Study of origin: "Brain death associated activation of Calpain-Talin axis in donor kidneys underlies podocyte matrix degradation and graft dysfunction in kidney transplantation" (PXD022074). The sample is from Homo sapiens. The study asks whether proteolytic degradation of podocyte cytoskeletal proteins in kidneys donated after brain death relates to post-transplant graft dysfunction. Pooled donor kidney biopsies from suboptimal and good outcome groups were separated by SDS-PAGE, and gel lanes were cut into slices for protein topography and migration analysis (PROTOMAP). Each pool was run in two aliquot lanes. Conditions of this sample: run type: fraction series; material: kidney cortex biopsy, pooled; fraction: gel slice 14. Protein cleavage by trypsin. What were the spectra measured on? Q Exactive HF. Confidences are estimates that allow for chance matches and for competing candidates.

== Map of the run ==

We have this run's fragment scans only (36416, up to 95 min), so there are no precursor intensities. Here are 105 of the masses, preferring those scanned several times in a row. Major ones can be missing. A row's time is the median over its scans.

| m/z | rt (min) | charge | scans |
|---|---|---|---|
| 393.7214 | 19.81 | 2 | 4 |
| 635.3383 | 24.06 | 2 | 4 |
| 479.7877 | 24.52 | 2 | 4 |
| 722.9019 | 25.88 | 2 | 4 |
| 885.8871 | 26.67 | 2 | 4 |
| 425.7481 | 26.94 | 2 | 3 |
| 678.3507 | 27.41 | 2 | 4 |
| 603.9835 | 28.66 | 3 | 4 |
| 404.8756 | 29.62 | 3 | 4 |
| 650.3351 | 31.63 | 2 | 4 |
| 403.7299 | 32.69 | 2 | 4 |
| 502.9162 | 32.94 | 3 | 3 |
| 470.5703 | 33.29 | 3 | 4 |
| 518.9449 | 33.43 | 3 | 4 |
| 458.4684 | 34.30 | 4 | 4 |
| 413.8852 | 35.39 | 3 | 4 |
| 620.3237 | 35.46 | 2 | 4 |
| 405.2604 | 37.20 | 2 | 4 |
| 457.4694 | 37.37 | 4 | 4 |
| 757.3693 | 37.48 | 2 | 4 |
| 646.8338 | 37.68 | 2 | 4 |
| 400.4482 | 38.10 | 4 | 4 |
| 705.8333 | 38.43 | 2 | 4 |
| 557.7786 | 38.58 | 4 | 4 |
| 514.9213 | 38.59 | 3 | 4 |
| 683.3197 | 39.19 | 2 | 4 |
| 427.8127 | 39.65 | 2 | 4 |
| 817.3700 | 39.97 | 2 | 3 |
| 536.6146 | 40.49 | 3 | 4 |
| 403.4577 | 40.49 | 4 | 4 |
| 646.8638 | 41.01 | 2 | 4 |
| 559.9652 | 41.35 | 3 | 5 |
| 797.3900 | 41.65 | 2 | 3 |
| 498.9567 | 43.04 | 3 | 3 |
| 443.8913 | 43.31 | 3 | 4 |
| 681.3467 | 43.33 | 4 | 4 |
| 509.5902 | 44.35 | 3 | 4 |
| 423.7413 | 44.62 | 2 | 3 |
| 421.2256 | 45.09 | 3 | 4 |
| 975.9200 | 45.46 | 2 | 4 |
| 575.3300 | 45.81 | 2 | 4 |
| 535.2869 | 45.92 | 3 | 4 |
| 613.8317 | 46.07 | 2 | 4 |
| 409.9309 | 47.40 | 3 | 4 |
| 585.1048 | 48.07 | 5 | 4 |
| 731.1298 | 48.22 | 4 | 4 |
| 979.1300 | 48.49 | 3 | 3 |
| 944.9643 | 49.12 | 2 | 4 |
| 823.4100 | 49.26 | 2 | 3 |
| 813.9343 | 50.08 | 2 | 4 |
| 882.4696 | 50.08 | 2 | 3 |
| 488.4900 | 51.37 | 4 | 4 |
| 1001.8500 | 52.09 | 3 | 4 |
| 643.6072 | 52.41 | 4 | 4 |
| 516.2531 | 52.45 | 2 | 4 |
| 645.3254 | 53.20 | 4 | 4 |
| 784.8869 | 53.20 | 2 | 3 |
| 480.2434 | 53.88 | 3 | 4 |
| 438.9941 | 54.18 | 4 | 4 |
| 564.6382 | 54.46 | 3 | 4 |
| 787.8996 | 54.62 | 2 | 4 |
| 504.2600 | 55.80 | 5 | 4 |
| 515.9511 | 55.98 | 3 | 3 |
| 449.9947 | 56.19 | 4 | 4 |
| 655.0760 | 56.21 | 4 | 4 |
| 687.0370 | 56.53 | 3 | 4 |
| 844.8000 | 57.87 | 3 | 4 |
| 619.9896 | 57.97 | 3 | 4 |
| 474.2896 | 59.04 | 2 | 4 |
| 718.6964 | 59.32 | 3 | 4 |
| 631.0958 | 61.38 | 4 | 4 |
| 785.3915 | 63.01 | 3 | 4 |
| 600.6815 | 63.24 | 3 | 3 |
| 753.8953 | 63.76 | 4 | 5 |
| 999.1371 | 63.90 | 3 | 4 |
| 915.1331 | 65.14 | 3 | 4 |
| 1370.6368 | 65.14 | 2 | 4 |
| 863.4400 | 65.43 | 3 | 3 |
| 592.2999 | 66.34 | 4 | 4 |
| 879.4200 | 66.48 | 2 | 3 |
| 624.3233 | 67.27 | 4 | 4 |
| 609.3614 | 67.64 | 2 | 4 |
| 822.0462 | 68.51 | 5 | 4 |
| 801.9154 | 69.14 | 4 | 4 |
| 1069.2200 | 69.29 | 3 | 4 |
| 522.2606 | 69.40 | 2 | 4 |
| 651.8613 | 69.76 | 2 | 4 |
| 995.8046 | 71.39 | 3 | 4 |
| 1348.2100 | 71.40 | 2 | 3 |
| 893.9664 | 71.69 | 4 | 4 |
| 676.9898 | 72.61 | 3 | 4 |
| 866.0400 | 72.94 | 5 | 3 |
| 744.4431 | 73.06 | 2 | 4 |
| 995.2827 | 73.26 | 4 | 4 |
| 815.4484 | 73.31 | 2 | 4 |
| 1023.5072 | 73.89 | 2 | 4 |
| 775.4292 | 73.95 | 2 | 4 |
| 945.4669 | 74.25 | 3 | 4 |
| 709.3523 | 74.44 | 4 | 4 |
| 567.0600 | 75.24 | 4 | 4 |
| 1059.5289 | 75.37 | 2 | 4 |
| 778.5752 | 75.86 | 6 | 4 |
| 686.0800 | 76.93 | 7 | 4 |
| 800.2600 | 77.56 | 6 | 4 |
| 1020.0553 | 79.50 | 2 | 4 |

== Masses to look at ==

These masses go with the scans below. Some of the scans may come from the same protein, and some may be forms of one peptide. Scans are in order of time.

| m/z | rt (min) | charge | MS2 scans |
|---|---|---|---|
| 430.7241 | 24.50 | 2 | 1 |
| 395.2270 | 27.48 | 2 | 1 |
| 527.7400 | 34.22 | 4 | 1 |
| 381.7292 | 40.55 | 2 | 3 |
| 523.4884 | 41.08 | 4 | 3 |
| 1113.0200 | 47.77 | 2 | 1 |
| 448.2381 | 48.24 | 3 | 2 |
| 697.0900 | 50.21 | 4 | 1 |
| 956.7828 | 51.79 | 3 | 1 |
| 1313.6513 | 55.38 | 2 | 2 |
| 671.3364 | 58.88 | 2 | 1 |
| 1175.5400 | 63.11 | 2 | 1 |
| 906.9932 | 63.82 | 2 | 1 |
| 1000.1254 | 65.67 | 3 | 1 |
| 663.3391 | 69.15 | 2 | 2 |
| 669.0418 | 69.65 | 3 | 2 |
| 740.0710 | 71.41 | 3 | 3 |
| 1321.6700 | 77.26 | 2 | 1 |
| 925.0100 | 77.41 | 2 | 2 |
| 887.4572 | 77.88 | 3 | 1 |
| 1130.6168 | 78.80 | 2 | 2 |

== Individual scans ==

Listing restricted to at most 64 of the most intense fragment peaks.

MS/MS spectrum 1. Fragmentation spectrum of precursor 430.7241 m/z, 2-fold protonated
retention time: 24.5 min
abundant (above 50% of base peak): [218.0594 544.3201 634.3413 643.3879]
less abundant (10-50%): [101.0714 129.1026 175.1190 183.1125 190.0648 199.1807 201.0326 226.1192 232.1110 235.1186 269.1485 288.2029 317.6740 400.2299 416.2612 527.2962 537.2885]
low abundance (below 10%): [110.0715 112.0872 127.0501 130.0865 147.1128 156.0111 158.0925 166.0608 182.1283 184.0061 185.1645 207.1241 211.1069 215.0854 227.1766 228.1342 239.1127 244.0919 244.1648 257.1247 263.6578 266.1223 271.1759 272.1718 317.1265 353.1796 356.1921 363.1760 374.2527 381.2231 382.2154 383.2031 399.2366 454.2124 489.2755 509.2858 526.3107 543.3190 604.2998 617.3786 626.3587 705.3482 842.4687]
Top hit: GC(cam)VQQLR, probability 0.99
Source protein: Hydroxyproline dehydrogenase (PRODH2, Q9UF12)
Assignments:
y1 175.1190
y2 288.2029
y3 416.2612
y4 544.3201
y5 643.3879
b2 218.0594
b3 317.1265
y1-NH3 158.0925
y2-NH3 271.1759
y3-NH3 399.2366
y4-H2O 526.3107
y4-NH3 527.2962
y5-NH3 626.3587
a2 190.0648
internal-VQ 228.1342
internal-QQ 257.1247
internal-VQQ 356.1921
imm Q 101.0714
imm R-NH3 112.0872

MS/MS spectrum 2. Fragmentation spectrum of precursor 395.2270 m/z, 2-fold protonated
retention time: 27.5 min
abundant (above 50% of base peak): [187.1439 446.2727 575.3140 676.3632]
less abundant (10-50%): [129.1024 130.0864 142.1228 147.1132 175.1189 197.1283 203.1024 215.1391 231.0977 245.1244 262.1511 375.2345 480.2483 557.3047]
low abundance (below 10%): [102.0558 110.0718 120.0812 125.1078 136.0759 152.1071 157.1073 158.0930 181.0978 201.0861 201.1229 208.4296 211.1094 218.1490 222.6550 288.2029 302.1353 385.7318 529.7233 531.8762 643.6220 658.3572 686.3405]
Top hit: ITEALSR, probability 0.99
Source protein: D-2-hydroxyglutarate dehydrogenase, mitochondrial (D2HGDH, Q8N465)
Assignments:
y1 175.1189
y2 262.1511
y3 375.2345
y4 446.2727
y5 575.3140
y6 676.3632
b2 215.1391
y1-H2O 157.1073
y1-NH3 158.0930
y2-NH3 245.1244
y5-H2O 557.3047
y6-H2O 658.3572
b2-H2O 197.1283
a2 187.1439
internal-EA 201.0861
internal-LS 201.1229
internal-TE-CO 203.1024
internal-TE 231.0977
internal-TEA 302.1353
imm E 102.0558

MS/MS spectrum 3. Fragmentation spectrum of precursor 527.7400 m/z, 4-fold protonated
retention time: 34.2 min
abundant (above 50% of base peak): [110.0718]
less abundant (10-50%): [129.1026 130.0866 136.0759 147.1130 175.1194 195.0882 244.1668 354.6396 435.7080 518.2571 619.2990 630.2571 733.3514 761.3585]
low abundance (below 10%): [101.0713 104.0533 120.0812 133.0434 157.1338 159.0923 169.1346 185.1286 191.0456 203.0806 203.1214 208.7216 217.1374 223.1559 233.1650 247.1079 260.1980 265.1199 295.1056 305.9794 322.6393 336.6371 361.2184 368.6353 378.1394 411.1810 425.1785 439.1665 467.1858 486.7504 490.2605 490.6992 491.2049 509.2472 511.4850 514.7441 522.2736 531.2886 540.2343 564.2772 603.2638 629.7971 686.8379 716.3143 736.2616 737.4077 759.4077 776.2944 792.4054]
Top hit: HGPM(ox)C(cam)HLMVASHNEESVR via the M+1 peak, probability 0.98
Source protein: Hydroxyproline dehydrogenase (PRODH2, Q9UF12)
Assignments:
y1 175.1194
y3 361.2184
y4 490.2605
y5 619.2990
y6 733.3514
y7^2+ 435.7080
y9^2+ 514.7441
y10^2+ 564.2772
y11^2+ 629.7971
b2 195.0882
b6 736.2616
b6^2+ 368.6353
b7^2+ 425.1785
b8^2+ 490.6992
b9^2+ 540.2343
parent-CH4SO^4+ 511.4850
internal-C(cam)HL 411.1810
imm M 104.0533
imm H 110.0718
imm C(cam) 133.0434
b8^2+ iso1 491.2049

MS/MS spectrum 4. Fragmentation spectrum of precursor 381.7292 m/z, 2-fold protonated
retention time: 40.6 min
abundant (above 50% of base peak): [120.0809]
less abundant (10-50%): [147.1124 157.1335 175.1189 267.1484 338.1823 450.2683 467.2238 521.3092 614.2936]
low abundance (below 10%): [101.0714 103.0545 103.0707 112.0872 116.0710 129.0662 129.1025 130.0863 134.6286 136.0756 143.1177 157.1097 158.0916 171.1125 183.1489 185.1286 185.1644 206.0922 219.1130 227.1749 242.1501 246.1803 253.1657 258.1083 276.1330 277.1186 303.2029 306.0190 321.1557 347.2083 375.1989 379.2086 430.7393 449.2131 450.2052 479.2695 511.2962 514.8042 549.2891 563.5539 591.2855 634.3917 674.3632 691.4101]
Top hit: AGLAFGVK, probability 0.99
Source protein: Hydroxyproline dehydrogenase (PRODH2, Q9UF12)
Assignments:
y1 147.1124
y2 246.1803
y3 303.2029
y4 450.2683
y5 521.3092
y6 634.3917
y7 691.4101
b2 129.0662
b3 242.1501
y1-H2O 129.1025
y1-NH3 130.0863
a2 101.0714
internal-GL-CO 143.1177
internal-LA-CO 157.1335
internal-GL 171.1125
internal-LA 185.1286
internal-AF 219.1130
internal-AFG 276.1330
imm F 120.0809

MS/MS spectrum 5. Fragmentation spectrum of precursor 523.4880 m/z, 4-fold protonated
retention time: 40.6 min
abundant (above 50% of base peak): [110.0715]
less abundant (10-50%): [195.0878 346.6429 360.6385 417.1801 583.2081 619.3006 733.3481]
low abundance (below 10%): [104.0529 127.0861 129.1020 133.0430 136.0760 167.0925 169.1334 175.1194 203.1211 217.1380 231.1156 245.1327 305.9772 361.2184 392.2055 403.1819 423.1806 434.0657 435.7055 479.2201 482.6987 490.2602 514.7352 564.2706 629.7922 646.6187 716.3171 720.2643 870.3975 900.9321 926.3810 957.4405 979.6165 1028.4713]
Top hit: HGPMC(cam)HLMVASHNEESVR, probability 0.99
Source protein: Hydroxyproline dehydrogenase (PRODH2, Q9UF12)
Assignments:
y1 175.1194
y3 361.2184
y4 490.2602
y5 619.3006
y6 733.3481
y7 870.3975
y7^2+ 435.7055
y8 957.4405
y8^2+ 479.2201
y9 1028.4713
y9^2+ 514.7352
y10^2+ 564.2706
y11^2+ 629.7922
b2 195.0878
b4 423.1806
b5 583.2081
b6 720.2643
b6^2+ 360.6385
b7^2+ 417.1801
b8^2+ 482.6987
y6-NH3 716.3171
a2 167.0925
internal-MV-CO 203.1211
internal-LM-CO 217.1380
internal-MV 231.1156
internal-LM 245.1327
imm M 104.0529
imm H 110.0715
imm C(cam) 133.0430

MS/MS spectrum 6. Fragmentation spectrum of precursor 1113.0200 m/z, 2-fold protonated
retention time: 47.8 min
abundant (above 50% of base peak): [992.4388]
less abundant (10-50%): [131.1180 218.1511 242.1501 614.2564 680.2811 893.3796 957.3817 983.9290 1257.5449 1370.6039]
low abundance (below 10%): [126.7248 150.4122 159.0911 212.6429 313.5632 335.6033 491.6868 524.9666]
Top hit: LQPTWNDLGDKYNSMEDAK, probability 0.90
Source protein: Thioredoxin domain-containing protein 5 (TXNDC5, Q8NBS9)
Assignments:
y2 218.1511
y6 680.2811
y8 957.3817
y11 1257.5449
y12 1370.6039
y15^2+ 893.3796
y17^2+ 992.4388
b2 242.1501
y17-NH3^2+ 983.9290
internal-PTWND 614.2564
imm W 159.0911

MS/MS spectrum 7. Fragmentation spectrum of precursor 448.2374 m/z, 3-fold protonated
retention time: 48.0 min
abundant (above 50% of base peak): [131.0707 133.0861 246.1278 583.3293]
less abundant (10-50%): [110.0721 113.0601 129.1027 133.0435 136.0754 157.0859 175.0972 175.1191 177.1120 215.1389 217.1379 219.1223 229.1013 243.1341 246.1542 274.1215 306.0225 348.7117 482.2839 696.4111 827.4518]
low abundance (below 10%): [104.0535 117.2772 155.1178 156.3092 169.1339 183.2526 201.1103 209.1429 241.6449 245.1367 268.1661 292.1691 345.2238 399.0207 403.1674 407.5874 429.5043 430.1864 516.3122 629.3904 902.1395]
Top hit: C(cam)LELMLTHVAR, probability 0.99
Source protein: Hydroxyproline dehydrogenase (PRODH2, Q9UF12)
Assignments:
y1 175.1191
y2 246.1542
y3 345.2238
y4 482.2839
y4^2+ 241.6449
y5 583.3293
y5^2+ 292.1691
y6 696.4111
y6^2+ 348.7117
y7 827.4518
b2 274.1215
b3 403.1674
a1 133.0435
a2 246.1278
internal-LT 215.1389
internal-LE 243.1341
imm M 104.0535
imm H 110.0721

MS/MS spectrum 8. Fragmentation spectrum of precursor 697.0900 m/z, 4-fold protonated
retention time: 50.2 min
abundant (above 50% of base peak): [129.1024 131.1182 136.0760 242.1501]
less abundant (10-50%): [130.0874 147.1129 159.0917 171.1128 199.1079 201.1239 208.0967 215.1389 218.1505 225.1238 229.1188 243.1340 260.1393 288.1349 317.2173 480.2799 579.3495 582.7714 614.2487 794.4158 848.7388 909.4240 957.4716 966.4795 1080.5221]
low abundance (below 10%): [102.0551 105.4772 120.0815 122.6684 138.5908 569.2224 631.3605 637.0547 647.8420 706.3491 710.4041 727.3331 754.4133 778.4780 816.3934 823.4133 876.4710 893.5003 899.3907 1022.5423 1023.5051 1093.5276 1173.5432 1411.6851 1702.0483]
Compared with scan 6, the neutral mass is about 560.31 Da heavier. Recurring here: scan 6's b2 and y2. Shifted by that mass, divided by the ion's charge: scan 6's y15^2+ to 1173.5432 (y20^2+ here).
Top hit: LQPTWNDLGDKYNSMEDAKVYVAK, probability 0.99
Source protein: Thioredoxin domain-containing protein 5 (TXNDC5, Q8NBS9)
Assignments:
y1 147.1129
y2 218.1505
y3 317.2173
y4 480.2799
y5 579.3495
y7 778.4780
y8 893.5003
y9 1022.5423
y14^2+ 823.4133
y16^2+ 909.4240
y18^2+ 1023.5051
y19^2+ 1080.5221
y20^2+ 1173.5432
y21^3+ 816.3934
y22^3+ 848.7388
b2 242.1501
y1-H2O 129.1024
y1-NH3 130.0874
y2-NH3 201.1239
y8-NH3 876.4710
y17-NH3^2+ 957.4716
b2-NH3 225.1238
internal-LG 171.1128
internal-PT 199.1079
internal-DL 229.1188
internal-TW-CO 260.1393
internal-TW 288.1349
imm E 102.0551
imm Y 136.0760
imm W 159.0917

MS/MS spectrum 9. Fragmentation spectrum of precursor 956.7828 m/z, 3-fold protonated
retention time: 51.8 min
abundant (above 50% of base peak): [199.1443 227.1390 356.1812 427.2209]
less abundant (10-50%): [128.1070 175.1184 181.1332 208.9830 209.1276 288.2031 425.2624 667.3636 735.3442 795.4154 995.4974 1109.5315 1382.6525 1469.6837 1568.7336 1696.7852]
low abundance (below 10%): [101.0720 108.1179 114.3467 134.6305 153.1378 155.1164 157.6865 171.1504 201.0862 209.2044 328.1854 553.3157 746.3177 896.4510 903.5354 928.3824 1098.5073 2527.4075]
Top hit: (ac)-LAEAMDSGQNLQVSC(cam)LNAEQNQHLR, probability 0.90
Source protein: Hydroxyproline dehydrogenase (PRODH2, Q9UF12)
Assignments:
y1 175.1184
y2 288.2031
y3 425.2624
y4 553.3157
y5 667.3636
y6 795.4154
y8 995.4974
y9 1109.5315
y11 1382.6525
y12 1469.6837
y12^2+ 735.3442
y13 1568.7336
y14 1696.7852
b2 227.1390
b3 356.1812
b4 427.2209
y15-H2O^2+ 896.4510
b2-H2O 209.1276
b9-NH3 928.3824
a1 128.1070
a2 199.1443
a3 328.1854
internal-AE 201.0862
imm Q 101.0720

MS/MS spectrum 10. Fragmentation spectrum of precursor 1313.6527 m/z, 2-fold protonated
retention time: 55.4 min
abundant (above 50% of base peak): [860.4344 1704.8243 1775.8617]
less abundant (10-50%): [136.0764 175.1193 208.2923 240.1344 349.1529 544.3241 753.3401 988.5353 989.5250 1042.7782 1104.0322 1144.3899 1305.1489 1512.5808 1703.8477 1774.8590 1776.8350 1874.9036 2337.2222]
Top hit: ASVYGQFVAGETAEEVKGC(cam)VQQLR, probability 0.90
Source protein: Hydroxyproline dehydrogenase (PRODH2, Q9UF12)
Assignments:
y1 175.1193
y4 544.3241
y7 860.4344
y8 988.5353
y15 1703.8477
y16 1774.8590
b3-H2O 240.1344
parent-NH3^2+ 1305.1489
internal-YGQ 349.1529
imm Y 136.0764

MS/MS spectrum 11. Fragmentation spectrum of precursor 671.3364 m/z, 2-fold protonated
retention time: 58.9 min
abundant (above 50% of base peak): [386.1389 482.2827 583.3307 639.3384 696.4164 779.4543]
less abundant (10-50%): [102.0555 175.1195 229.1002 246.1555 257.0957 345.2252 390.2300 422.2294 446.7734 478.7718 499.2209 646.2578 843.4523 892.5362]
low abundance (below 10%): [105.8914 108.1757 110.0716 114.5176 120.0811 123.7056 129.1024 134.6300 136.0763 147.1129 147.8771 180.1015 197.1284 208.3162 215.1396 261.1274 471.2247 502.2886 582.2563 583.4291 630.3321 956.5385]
Against scan 7, this peptide measures about 1.03 Da lighter. The peaks in common include scan 7's y1, y2, y3, y4, y5 and y6.
Top hit: C(pyrocam)LELM(ox)LTHVAR, probability 0.75
Source protein: Hydroxyproline dehydrogenase (PRODH2, Q9UF12), if the peptide is right
Assignments:
y1 175.1195
y2 246.1555
y3 345.2252
y4 482.2827
y5 583.3307
y6 696.4164
y7 843.4523
y7^2+ 422.2294
y8 956.5385
y8^2+ 478.7718
b2 257.0957
b3 386.1389
b4 499.2209
b5 646.2578
y7-CH4SO 779.4543
y7-CH4SO^2+ 390.2300
y8-CH4SO 892.5362
y8-CH4SO^2+ 446.7734
b5-CH4SO 582.2563
a2 229.1002
a4 471.2247
parent-CH4SO^2+ 639.3384
internal-LT-H2O 197.1284
internal-LT 215.1396
internal-LM(ox) 261.1274
imm E 102.0555
imm H 110.0716

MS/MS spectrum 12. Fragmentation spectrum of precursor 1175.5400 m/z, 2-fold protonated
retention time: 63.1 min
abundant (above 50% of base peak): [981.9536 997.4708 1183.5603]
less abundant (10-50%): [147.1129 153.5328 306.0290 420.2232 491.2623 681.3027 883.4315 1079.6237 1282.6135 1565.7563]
Top hit: WNSPGEGGPWVWNTYQAC(cam)LK, probability 0.90
Source protein: Hydroxyproline dehydrogenase (PRODH2, Q9UF12)
Assignments:
y1 147.1129
y3 420.2232
y4 491.2623
y7 883.4315
y8 997.4708
y9 1183.5603
y10 1282.6135
y12 1565.7563
y17^2+ 981.9536

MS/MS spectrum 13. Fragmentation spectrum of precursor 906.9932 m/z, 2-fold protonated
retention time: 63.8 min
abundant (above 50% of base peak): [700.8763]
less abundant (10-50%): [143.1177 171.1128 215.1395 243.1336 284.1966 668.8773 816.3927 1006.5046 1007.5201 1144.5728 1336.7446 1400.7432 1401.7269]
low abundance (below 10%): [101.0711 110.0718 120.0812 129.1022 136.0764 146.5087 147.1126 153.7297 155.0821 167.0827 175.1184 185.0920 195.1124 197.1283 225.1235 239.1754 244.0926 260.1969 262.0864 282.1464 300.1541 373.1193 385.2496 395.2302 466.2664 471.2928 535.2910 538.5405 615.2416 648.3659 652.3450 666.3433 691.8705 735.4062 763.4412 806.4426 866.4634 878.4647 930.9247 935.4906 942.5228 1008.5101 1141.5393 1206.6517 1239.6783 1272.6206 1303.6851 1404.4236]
Top hit: GLLEPPSLAEASLM(ox)QLK, probability 0.99
Source protein: Hydroxyproline dehydrogenase (PRODH2, Q9UF12)
Assignments:
y1 147.1126
y2 260.1969
y4 535.2910
y6 735.4062
y7 806.4426
y8 935.4906
y12 1303.6851
y12^2+ 652.3450
y13 1400.7432
y13^2+ 700.8763
b2 171.1128
b3 284.1966
y1-H2O 129.1022
y4-CH4SO 471.2928
y9-CH4SO 942.5228
y13-CH4SO 1336.7446
y13-CH4SO^2+ 668.8773
y13-H2O^2+ 691.8705
b4-H2O 395.2302
a2 143.1177
internal-PS-H2O 167.0827
internal-PS 185.0920
internal-PP 195.1124
internal-LE-CO 215.1395
internal-LE-H2O 225.1235
internal-LE 243.1336
internal-PPS 282.1464
internal-PPSLA 466.2664
imm Q 101.0711

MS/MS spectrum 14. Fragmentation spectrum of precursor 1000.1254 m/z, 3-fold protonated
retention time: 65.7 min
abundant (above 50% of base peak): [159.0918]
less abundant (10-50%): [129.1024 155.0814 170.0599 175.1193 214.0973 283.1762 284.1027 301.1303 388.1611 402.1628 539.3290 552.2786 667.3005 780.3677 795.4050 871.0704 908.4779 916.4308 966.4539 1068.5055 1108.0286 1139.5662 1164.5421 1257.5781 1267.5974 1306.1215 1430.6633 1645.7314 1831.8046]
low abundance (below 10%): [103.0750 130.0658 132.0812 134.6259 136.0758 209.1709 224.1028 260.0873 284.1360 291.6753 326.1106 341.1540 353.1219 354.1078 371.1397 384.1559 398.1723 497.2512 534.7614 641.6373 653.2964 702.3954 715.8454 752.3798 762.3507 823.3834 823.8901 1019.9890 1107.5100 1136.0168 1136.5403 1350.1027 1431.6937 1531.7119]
Against scan 12, the neutral mass is about 648.29 Da heavier. Moved by the same mass: scan 12's y1 to 795.4050 (y6 here), y3 to 1068.5055 (y8 here), y4 to 1139.5662 (y9 here), y7 to 1531.7119 (y12 here), y8 to 1645.7314 (y13 here).
Top hit: WNSPGEGGPWVWNTYQAC(cam)LKDTFER, probability 0.99
Source protein: Hydroxyproline dehydrogenase (PRODH2, Q9UF12)
Assignments:
y1 175.1193
y4 552.2786
y5 667.3005
y6 795.4050
y7 908.4779
y8 1068.5055
y8^2+ 534.7614
y9 1139.5662
y10 1267.5974
y11 1430.6633
y11^2+ 715.8454
y12 1531.7119
y13 1645.7314
y13^2+ 823.3834
y14^2+ 916.4308
y17^2+ 1107.5100
y18^2+ 1136.0168
y19^2+ 1164.5421
y21^2+ 1257.5781
y22^2+ 1306.1215
y22^3+ 871.0704
b2 301.1303
b3 388.1611
b2-NH3 284.1027
b3-NH3 371.1397
internal-PG 155.0814
imm Y 136.0758
imm W 159.0918
y13^2+ iso1 823.8901

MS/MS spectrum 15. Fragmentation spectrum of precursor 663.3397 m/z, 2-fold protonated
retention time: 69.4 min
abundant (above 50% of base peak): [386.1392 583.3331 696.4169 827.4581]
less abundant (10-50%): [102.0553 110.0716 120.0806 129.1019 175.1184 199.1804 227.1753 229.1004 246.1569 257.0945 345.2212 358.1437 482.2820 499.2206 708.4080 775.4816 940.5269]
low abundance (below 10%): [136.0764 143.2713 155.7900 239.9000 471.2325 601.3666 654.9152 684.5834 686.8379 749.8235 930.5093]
Against scan 7, this peptide measures about 17.03 Da lighter. The peaks in common include scan 7's y1, y2, y3, y4, y5, y6 and y7. Moved by the same mass: scan 7's b2 to 257.0945, b3 to 386.1392.
Top hit: C(pyrocam)LELMLTHVAR, probability 0.75
Source protein: Hydroxyproline dehydrogenase (PRODH2, Q9UF12), if the peptide is right
Assignments:
y1 175.1184
y2 246.1569
y3 345.2212
y4 482.2820
y5 583.3331
y6 696.4169
y7 827.4581
y8 940.5269
b2 257.0945
b3 386.1392
b4 499.2206
a2 229.1004
a3 358.1437
imm E 102.0553
imm H 110.0716

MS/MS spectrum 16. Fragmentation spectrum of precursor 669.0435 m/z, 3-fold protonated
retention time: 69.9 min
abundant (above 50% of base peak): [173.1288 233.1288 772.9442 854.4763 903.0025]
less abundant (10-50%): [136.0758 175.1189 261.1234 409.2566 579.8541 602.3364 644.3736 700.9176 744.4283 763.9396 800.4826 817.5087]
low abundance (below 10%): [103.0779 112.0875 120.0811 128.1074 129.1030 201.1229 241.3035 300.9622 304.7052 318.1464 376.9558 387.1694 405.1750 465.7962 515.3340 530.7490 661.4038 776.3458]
Top hit: SIPYGSLEEVIPYLIRR, probability 0.99
Source protein: Hydroxyproline dehydrogenase (PRODH2, Q9UF12)
Assignments:
y1 175.1189
y6 817.5087
y6^2+ 409.2566
y7^2+ 465.7962
y8^2+ 515.3340
y9^2+ 579.8541
y10^2+ 644.3736
y11^2+ 700.9176
y12^2+ 744.4283
y13^2+ 772.9442
y14^2+ 854.4763
y15^2+ 903.0025
y15^3+ 602.3364
b2 201.1229
y6-NH3 800.4826
y13-H2O^2+ 763.9396
a2 173.1288
internal-PY-CO 233.1288
internal-PY 261.1234
internal-PYG 318.1464
internal-PYGS 405.1750
imm R-NH3 112.0875
imm Y 136.0758

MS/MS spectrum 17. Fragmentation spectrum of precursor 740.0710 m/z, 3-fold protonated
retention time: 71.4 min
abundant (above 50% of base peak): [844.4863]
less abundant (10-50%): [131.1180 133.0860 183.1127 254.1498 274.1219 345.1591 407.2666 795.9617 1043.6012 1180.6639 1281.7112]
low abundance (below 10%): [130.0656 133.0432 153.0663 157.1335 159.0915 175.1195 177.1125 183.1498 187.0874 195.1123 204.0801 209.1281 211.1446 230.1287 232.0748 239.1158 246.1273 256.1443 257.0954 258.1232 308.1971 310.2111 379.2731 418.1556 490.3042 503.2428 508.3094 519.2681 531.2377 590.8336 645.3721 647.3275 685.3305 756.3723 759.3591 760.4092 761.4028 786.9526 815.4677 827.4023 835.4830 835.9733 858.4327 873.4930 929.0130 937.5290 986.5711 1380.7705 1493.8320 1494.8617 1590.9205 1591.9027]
Top hit: LC(cam)AWPPLVTHGLLLQAWSR, probability 0.99
Source protein: Hydroxyproline dehydrogenase (PRODH2, Q9UF12)
Assignments:
y1 175.1195
y4 519.2681
y5 647.3275
y6 760.4092
y7 873.4930
y8 986.5711
y9 1043.6012
y10 1180.6639
y10^2+ 590.8336
y11 1281.7112
y12 1380.7705
y14 1590.9205
y14^2+ 795.9617
y15^2+ 844.4863
y16^2+ 937.5290
b2 274.1219
b3 345.1591
b4 531.2377
y14-H2O^2+ 786.9526
y15-H2O^2+ 835.4830
y15-NH3^2+ 835.9733
y16-NH3^2+ 929.0130
a2 246.1273
a4 503.2428
internal-PL-CO 183.1498
internal-PP 195.1123
internal-C(cam)A-CO 204.0801
internal-PL 211.1446
internal-AW-CO 230.1287
internal-C(cam)A 232.0748
internal-TH 239.1158
internal-AW 258.1232
internal-PPL 308.1971
internal-PLV 310.2111
internal-PPLV 407.2666
internal-C(cam)AW 418.1556
internal-PPLVTH 645.3721
imm C(cam) 133.0432
imm W 159.0915

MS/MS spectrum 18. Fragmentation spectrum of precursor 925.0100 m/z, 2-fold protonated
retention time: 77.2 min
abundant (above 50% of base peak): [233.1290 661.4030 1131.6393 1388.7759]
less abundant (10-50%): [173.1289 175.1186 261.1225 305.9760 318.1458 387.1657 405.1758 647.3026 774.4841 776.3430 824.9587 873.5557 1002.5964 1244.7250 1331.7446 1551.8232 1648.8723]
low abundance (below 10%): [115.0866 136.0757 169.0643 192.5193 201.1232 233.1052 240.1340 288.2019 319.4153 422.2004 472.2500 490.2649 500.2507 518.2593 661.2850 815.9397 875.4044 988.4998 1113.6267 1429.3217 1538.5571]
Relative to scan 16, this peptide measures about 156.10 Da lighter. The peaks in common include that scan's b2 and y1. Moved by the same mass, divided by the ion's charge: scan 16's y6 to 661.4030 (y5 here), y15^2+ to 824.9587 (y14^2+ here).
Top hit: SIPYGSLEEVIPYLIR, probability 0.99
Source protein: Hydroxyproline dehydrogenase (PRODH2, Q9UF12)
Assignments:
y1 175.1186
y2 288.2019
y5 661.4030
y6 774.4841
y7 873.5557
y8 1002.5964
y9 1131.6393
y10 1244.7250
y11 1331.7446
y12 1388.7759
y13 1551.8232
y14 1648.8723
y14^2+ 824.9587
b2 201.1232
b5 518.2593
y9-H2O 1113.6267
y14-H2O^2+ 815.9397
b5-H2O 500.2507
a2 173.1289
a5 490.2649
internal-PY-CO 233.1290
internal-PY 261.1225
internal-PYG 318.1458
internal-PYGS 405.1758
internal-PYGSLE 647.3026
imm Y 136.0757

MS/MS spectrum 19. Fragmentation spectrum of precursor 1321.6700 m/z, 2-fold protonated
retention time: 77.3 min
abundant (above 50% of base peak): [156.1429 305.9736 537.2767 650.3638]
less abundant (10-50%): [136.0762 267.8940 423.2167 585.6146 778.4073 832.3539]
Top hit: GATGHLLGAAGAVEAAFTTLAC(cam)YYQK via the M+1 peak, probability 0.60
Source protein: 3-oxoacyl-[acyl-carrier-protein] synthase, mitochondrial (OXSM, Q9NWU1), if the peptide is right
Assignments:
y6 832.3539
b6 537.2767
b7 650.3638
b9 778.4073
imm Y 136.0762

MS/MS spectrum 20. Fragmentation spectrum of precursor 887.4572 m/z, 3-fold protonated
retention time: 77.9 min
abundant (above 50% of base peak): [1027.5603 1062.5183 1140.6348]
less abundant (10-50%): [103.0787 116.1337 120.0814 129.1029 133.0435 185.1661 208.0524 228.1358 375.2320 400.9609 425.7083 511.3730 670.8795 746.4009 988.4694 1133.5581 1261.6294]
Top hit: VLSFHSVSGILVC(cam)QAGC(cam)VLEELSR, probability 0.90
Source protein: D-2-hydroxyglutarate dehydrogenase, mitochondrial (D2HGDH, Q8N465)
Assignments:
y3 375.2320
y6 746.4009
y9 1062.5183
y10 1133.5581
b10 1027.5603
b11 1140.6348
y8-NH3 988.4694
a2 185.1661
imm F 120.0814
imm C(cam) 133.0435

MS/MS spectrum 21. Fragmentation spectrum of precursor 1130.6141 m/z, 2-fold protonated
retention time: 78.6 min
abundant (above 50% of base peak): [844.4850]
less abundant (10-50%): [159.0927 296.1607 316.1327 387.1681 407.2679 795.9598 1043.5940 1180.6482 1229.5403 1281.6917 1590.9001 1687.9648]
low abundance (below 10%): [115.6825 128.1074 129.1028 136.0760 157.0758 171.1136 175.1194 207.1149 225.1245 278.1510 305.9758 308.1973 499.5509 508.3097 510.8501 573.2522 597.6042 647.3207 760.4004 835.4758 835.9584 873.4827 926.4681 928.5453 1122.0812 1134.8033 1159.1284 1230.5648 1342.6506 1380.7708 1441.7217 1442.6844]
Against scan 17, this peptide measures about 42.02 Da heavier. Shared peaks include that scan's y7, y9, y10, y11, y12, y14, y14^2+ and y15^2+. Shifted by that mass: that scan's b4 to 573.2522.
Top hit: (ac)-LC(cam)AWPPLVTHGLLLQAWSR, probability 0.90
Source protein: Hydroxyproline dehydrogenase (PRODH2, Q9UF12)
Assignments:
y1 175.1194
y5 647.3207
y6 760.4004
y7 873.4827
y9 1043.5940
y10 1180.6482
y11 1281.6917
y12 1380.7708
y14 1590.9001
y14^2+ 795.9598
y15 1687.9648
y15^2+ 844.4850
b2 316.1327
b3 387.1681
b4 573.2522
y15-H2O^2+ 835.4758
y15-NH3^2+ 835.9584
a1 128.1074
parent-NH3^2+ 1122.0812
internal-GL 171.1136
internal-PPL 308.1973
internal-PPLVT 508.3097
imm W 159.0927

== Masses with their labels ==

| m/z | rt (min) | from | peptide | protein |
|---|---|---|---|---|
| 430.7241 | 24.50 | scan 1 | GC(cam)VQQLR | PRODH2 |
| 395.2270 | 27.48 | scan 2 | ITEALSR | D2HGDH |
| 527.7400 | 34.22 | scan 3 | HGPM(ox)C(cam)HLMVASHNEESVR via the M+1 peak | PRODH2 |
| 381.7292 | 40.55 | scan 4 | AGLAFGVK | PRODH2 |
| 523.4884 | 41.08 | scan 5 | HGPMC(cam)HLMVASHNEESVR | PRODH2 |
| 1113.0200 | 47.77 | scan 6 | LQPTWNDLGDKYNSMEDAK | TXNDC5 |
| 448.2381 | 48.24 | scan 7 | C(cam)LELMLTHVAR | PRODH2 |
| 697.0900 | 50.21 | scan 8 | LQPTWNDLGDKYNSMEDAKVYVAK | TXNDC5 |
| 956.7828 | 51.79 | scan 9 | (ac)-LAEAMDSGQNLQVSC(cam)LNAEQNQHLR | PRODH2 |
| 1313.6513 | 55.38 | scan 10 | ASVYGQFVAGETAEEVKGC(cam)VQQLR | PRODH2 |
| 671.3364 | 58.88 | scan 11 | C(pyrocam)LELM(ox)LTHVAR (uncertain) | PRODH2, if the peptide is right |
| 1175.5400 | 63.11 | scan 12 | WNSPGEGGPWVWNTYQAC(cam)LK | PRODH2 |
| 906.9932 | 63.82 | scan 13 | GLLEPPSLAEASLM(ox)QLK | PRODH2 |
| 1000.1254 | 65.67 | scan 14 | WNSPGEGGPWVWNTYQAC(cam)LKDTFER | PRODH2 |
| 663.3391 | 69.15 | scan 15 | C(pyrocam)LELMLTHVAR (uncertain) | PRODH2, if the peptide is right |
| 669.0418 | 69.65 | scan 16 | SIPYGSLEEVIPYLIRR | PRODH2 |
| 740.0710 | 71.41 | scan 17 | LC(cam)AWPPLVTHGLLLQAWSR | PRODH2 |
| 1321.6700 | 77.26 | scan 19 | GATGHLLGAAGAVEAAFTTLAC(cam)YYQK via the M+1 peak (uncertain) | OXSM, if the peptide is right |
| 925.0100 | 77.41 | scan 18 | SIPYGSLEEVIPYLIR | PRODH2 |
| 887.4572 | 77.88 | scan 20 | VLSFHSVSGILVC(cam)QAGC(cam)VLEELSR | D2HGDH |
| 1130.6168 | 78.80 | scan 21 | (ac)-LC(cam)AWPPLVTHGLLLQAWSR | PRODH2 |

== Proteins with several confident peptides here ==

- Scans 1, 3, 4, 5, 7, 9, 10, 12, 13, 14, 16, 17, 18 and 21: 12 peptides of Hydroxyproline dehydrogenase (PRODH2, Q9UF12). These scans cover residues 46-64, 78-101, 144-160, 191-215, 259-283, 294-301, 338-366 and 409-425 of its 460 residues. Scans 11 and 15 may belong here too.
- Scans 2 and 20: 2 peptides of D-2-hydroxyglutarate dehydrogenase, mitochondrial (D2HGDH, Q8N465). These scans cover residues 156-179 and 389-395 of its 521 residues.
- Scans 6 and 8: 2 peptides of Thioredoxin domain-containing protein 5 (TXNDC5, Q8NBS9). These scans cover residues 95-118 of its 432 residues.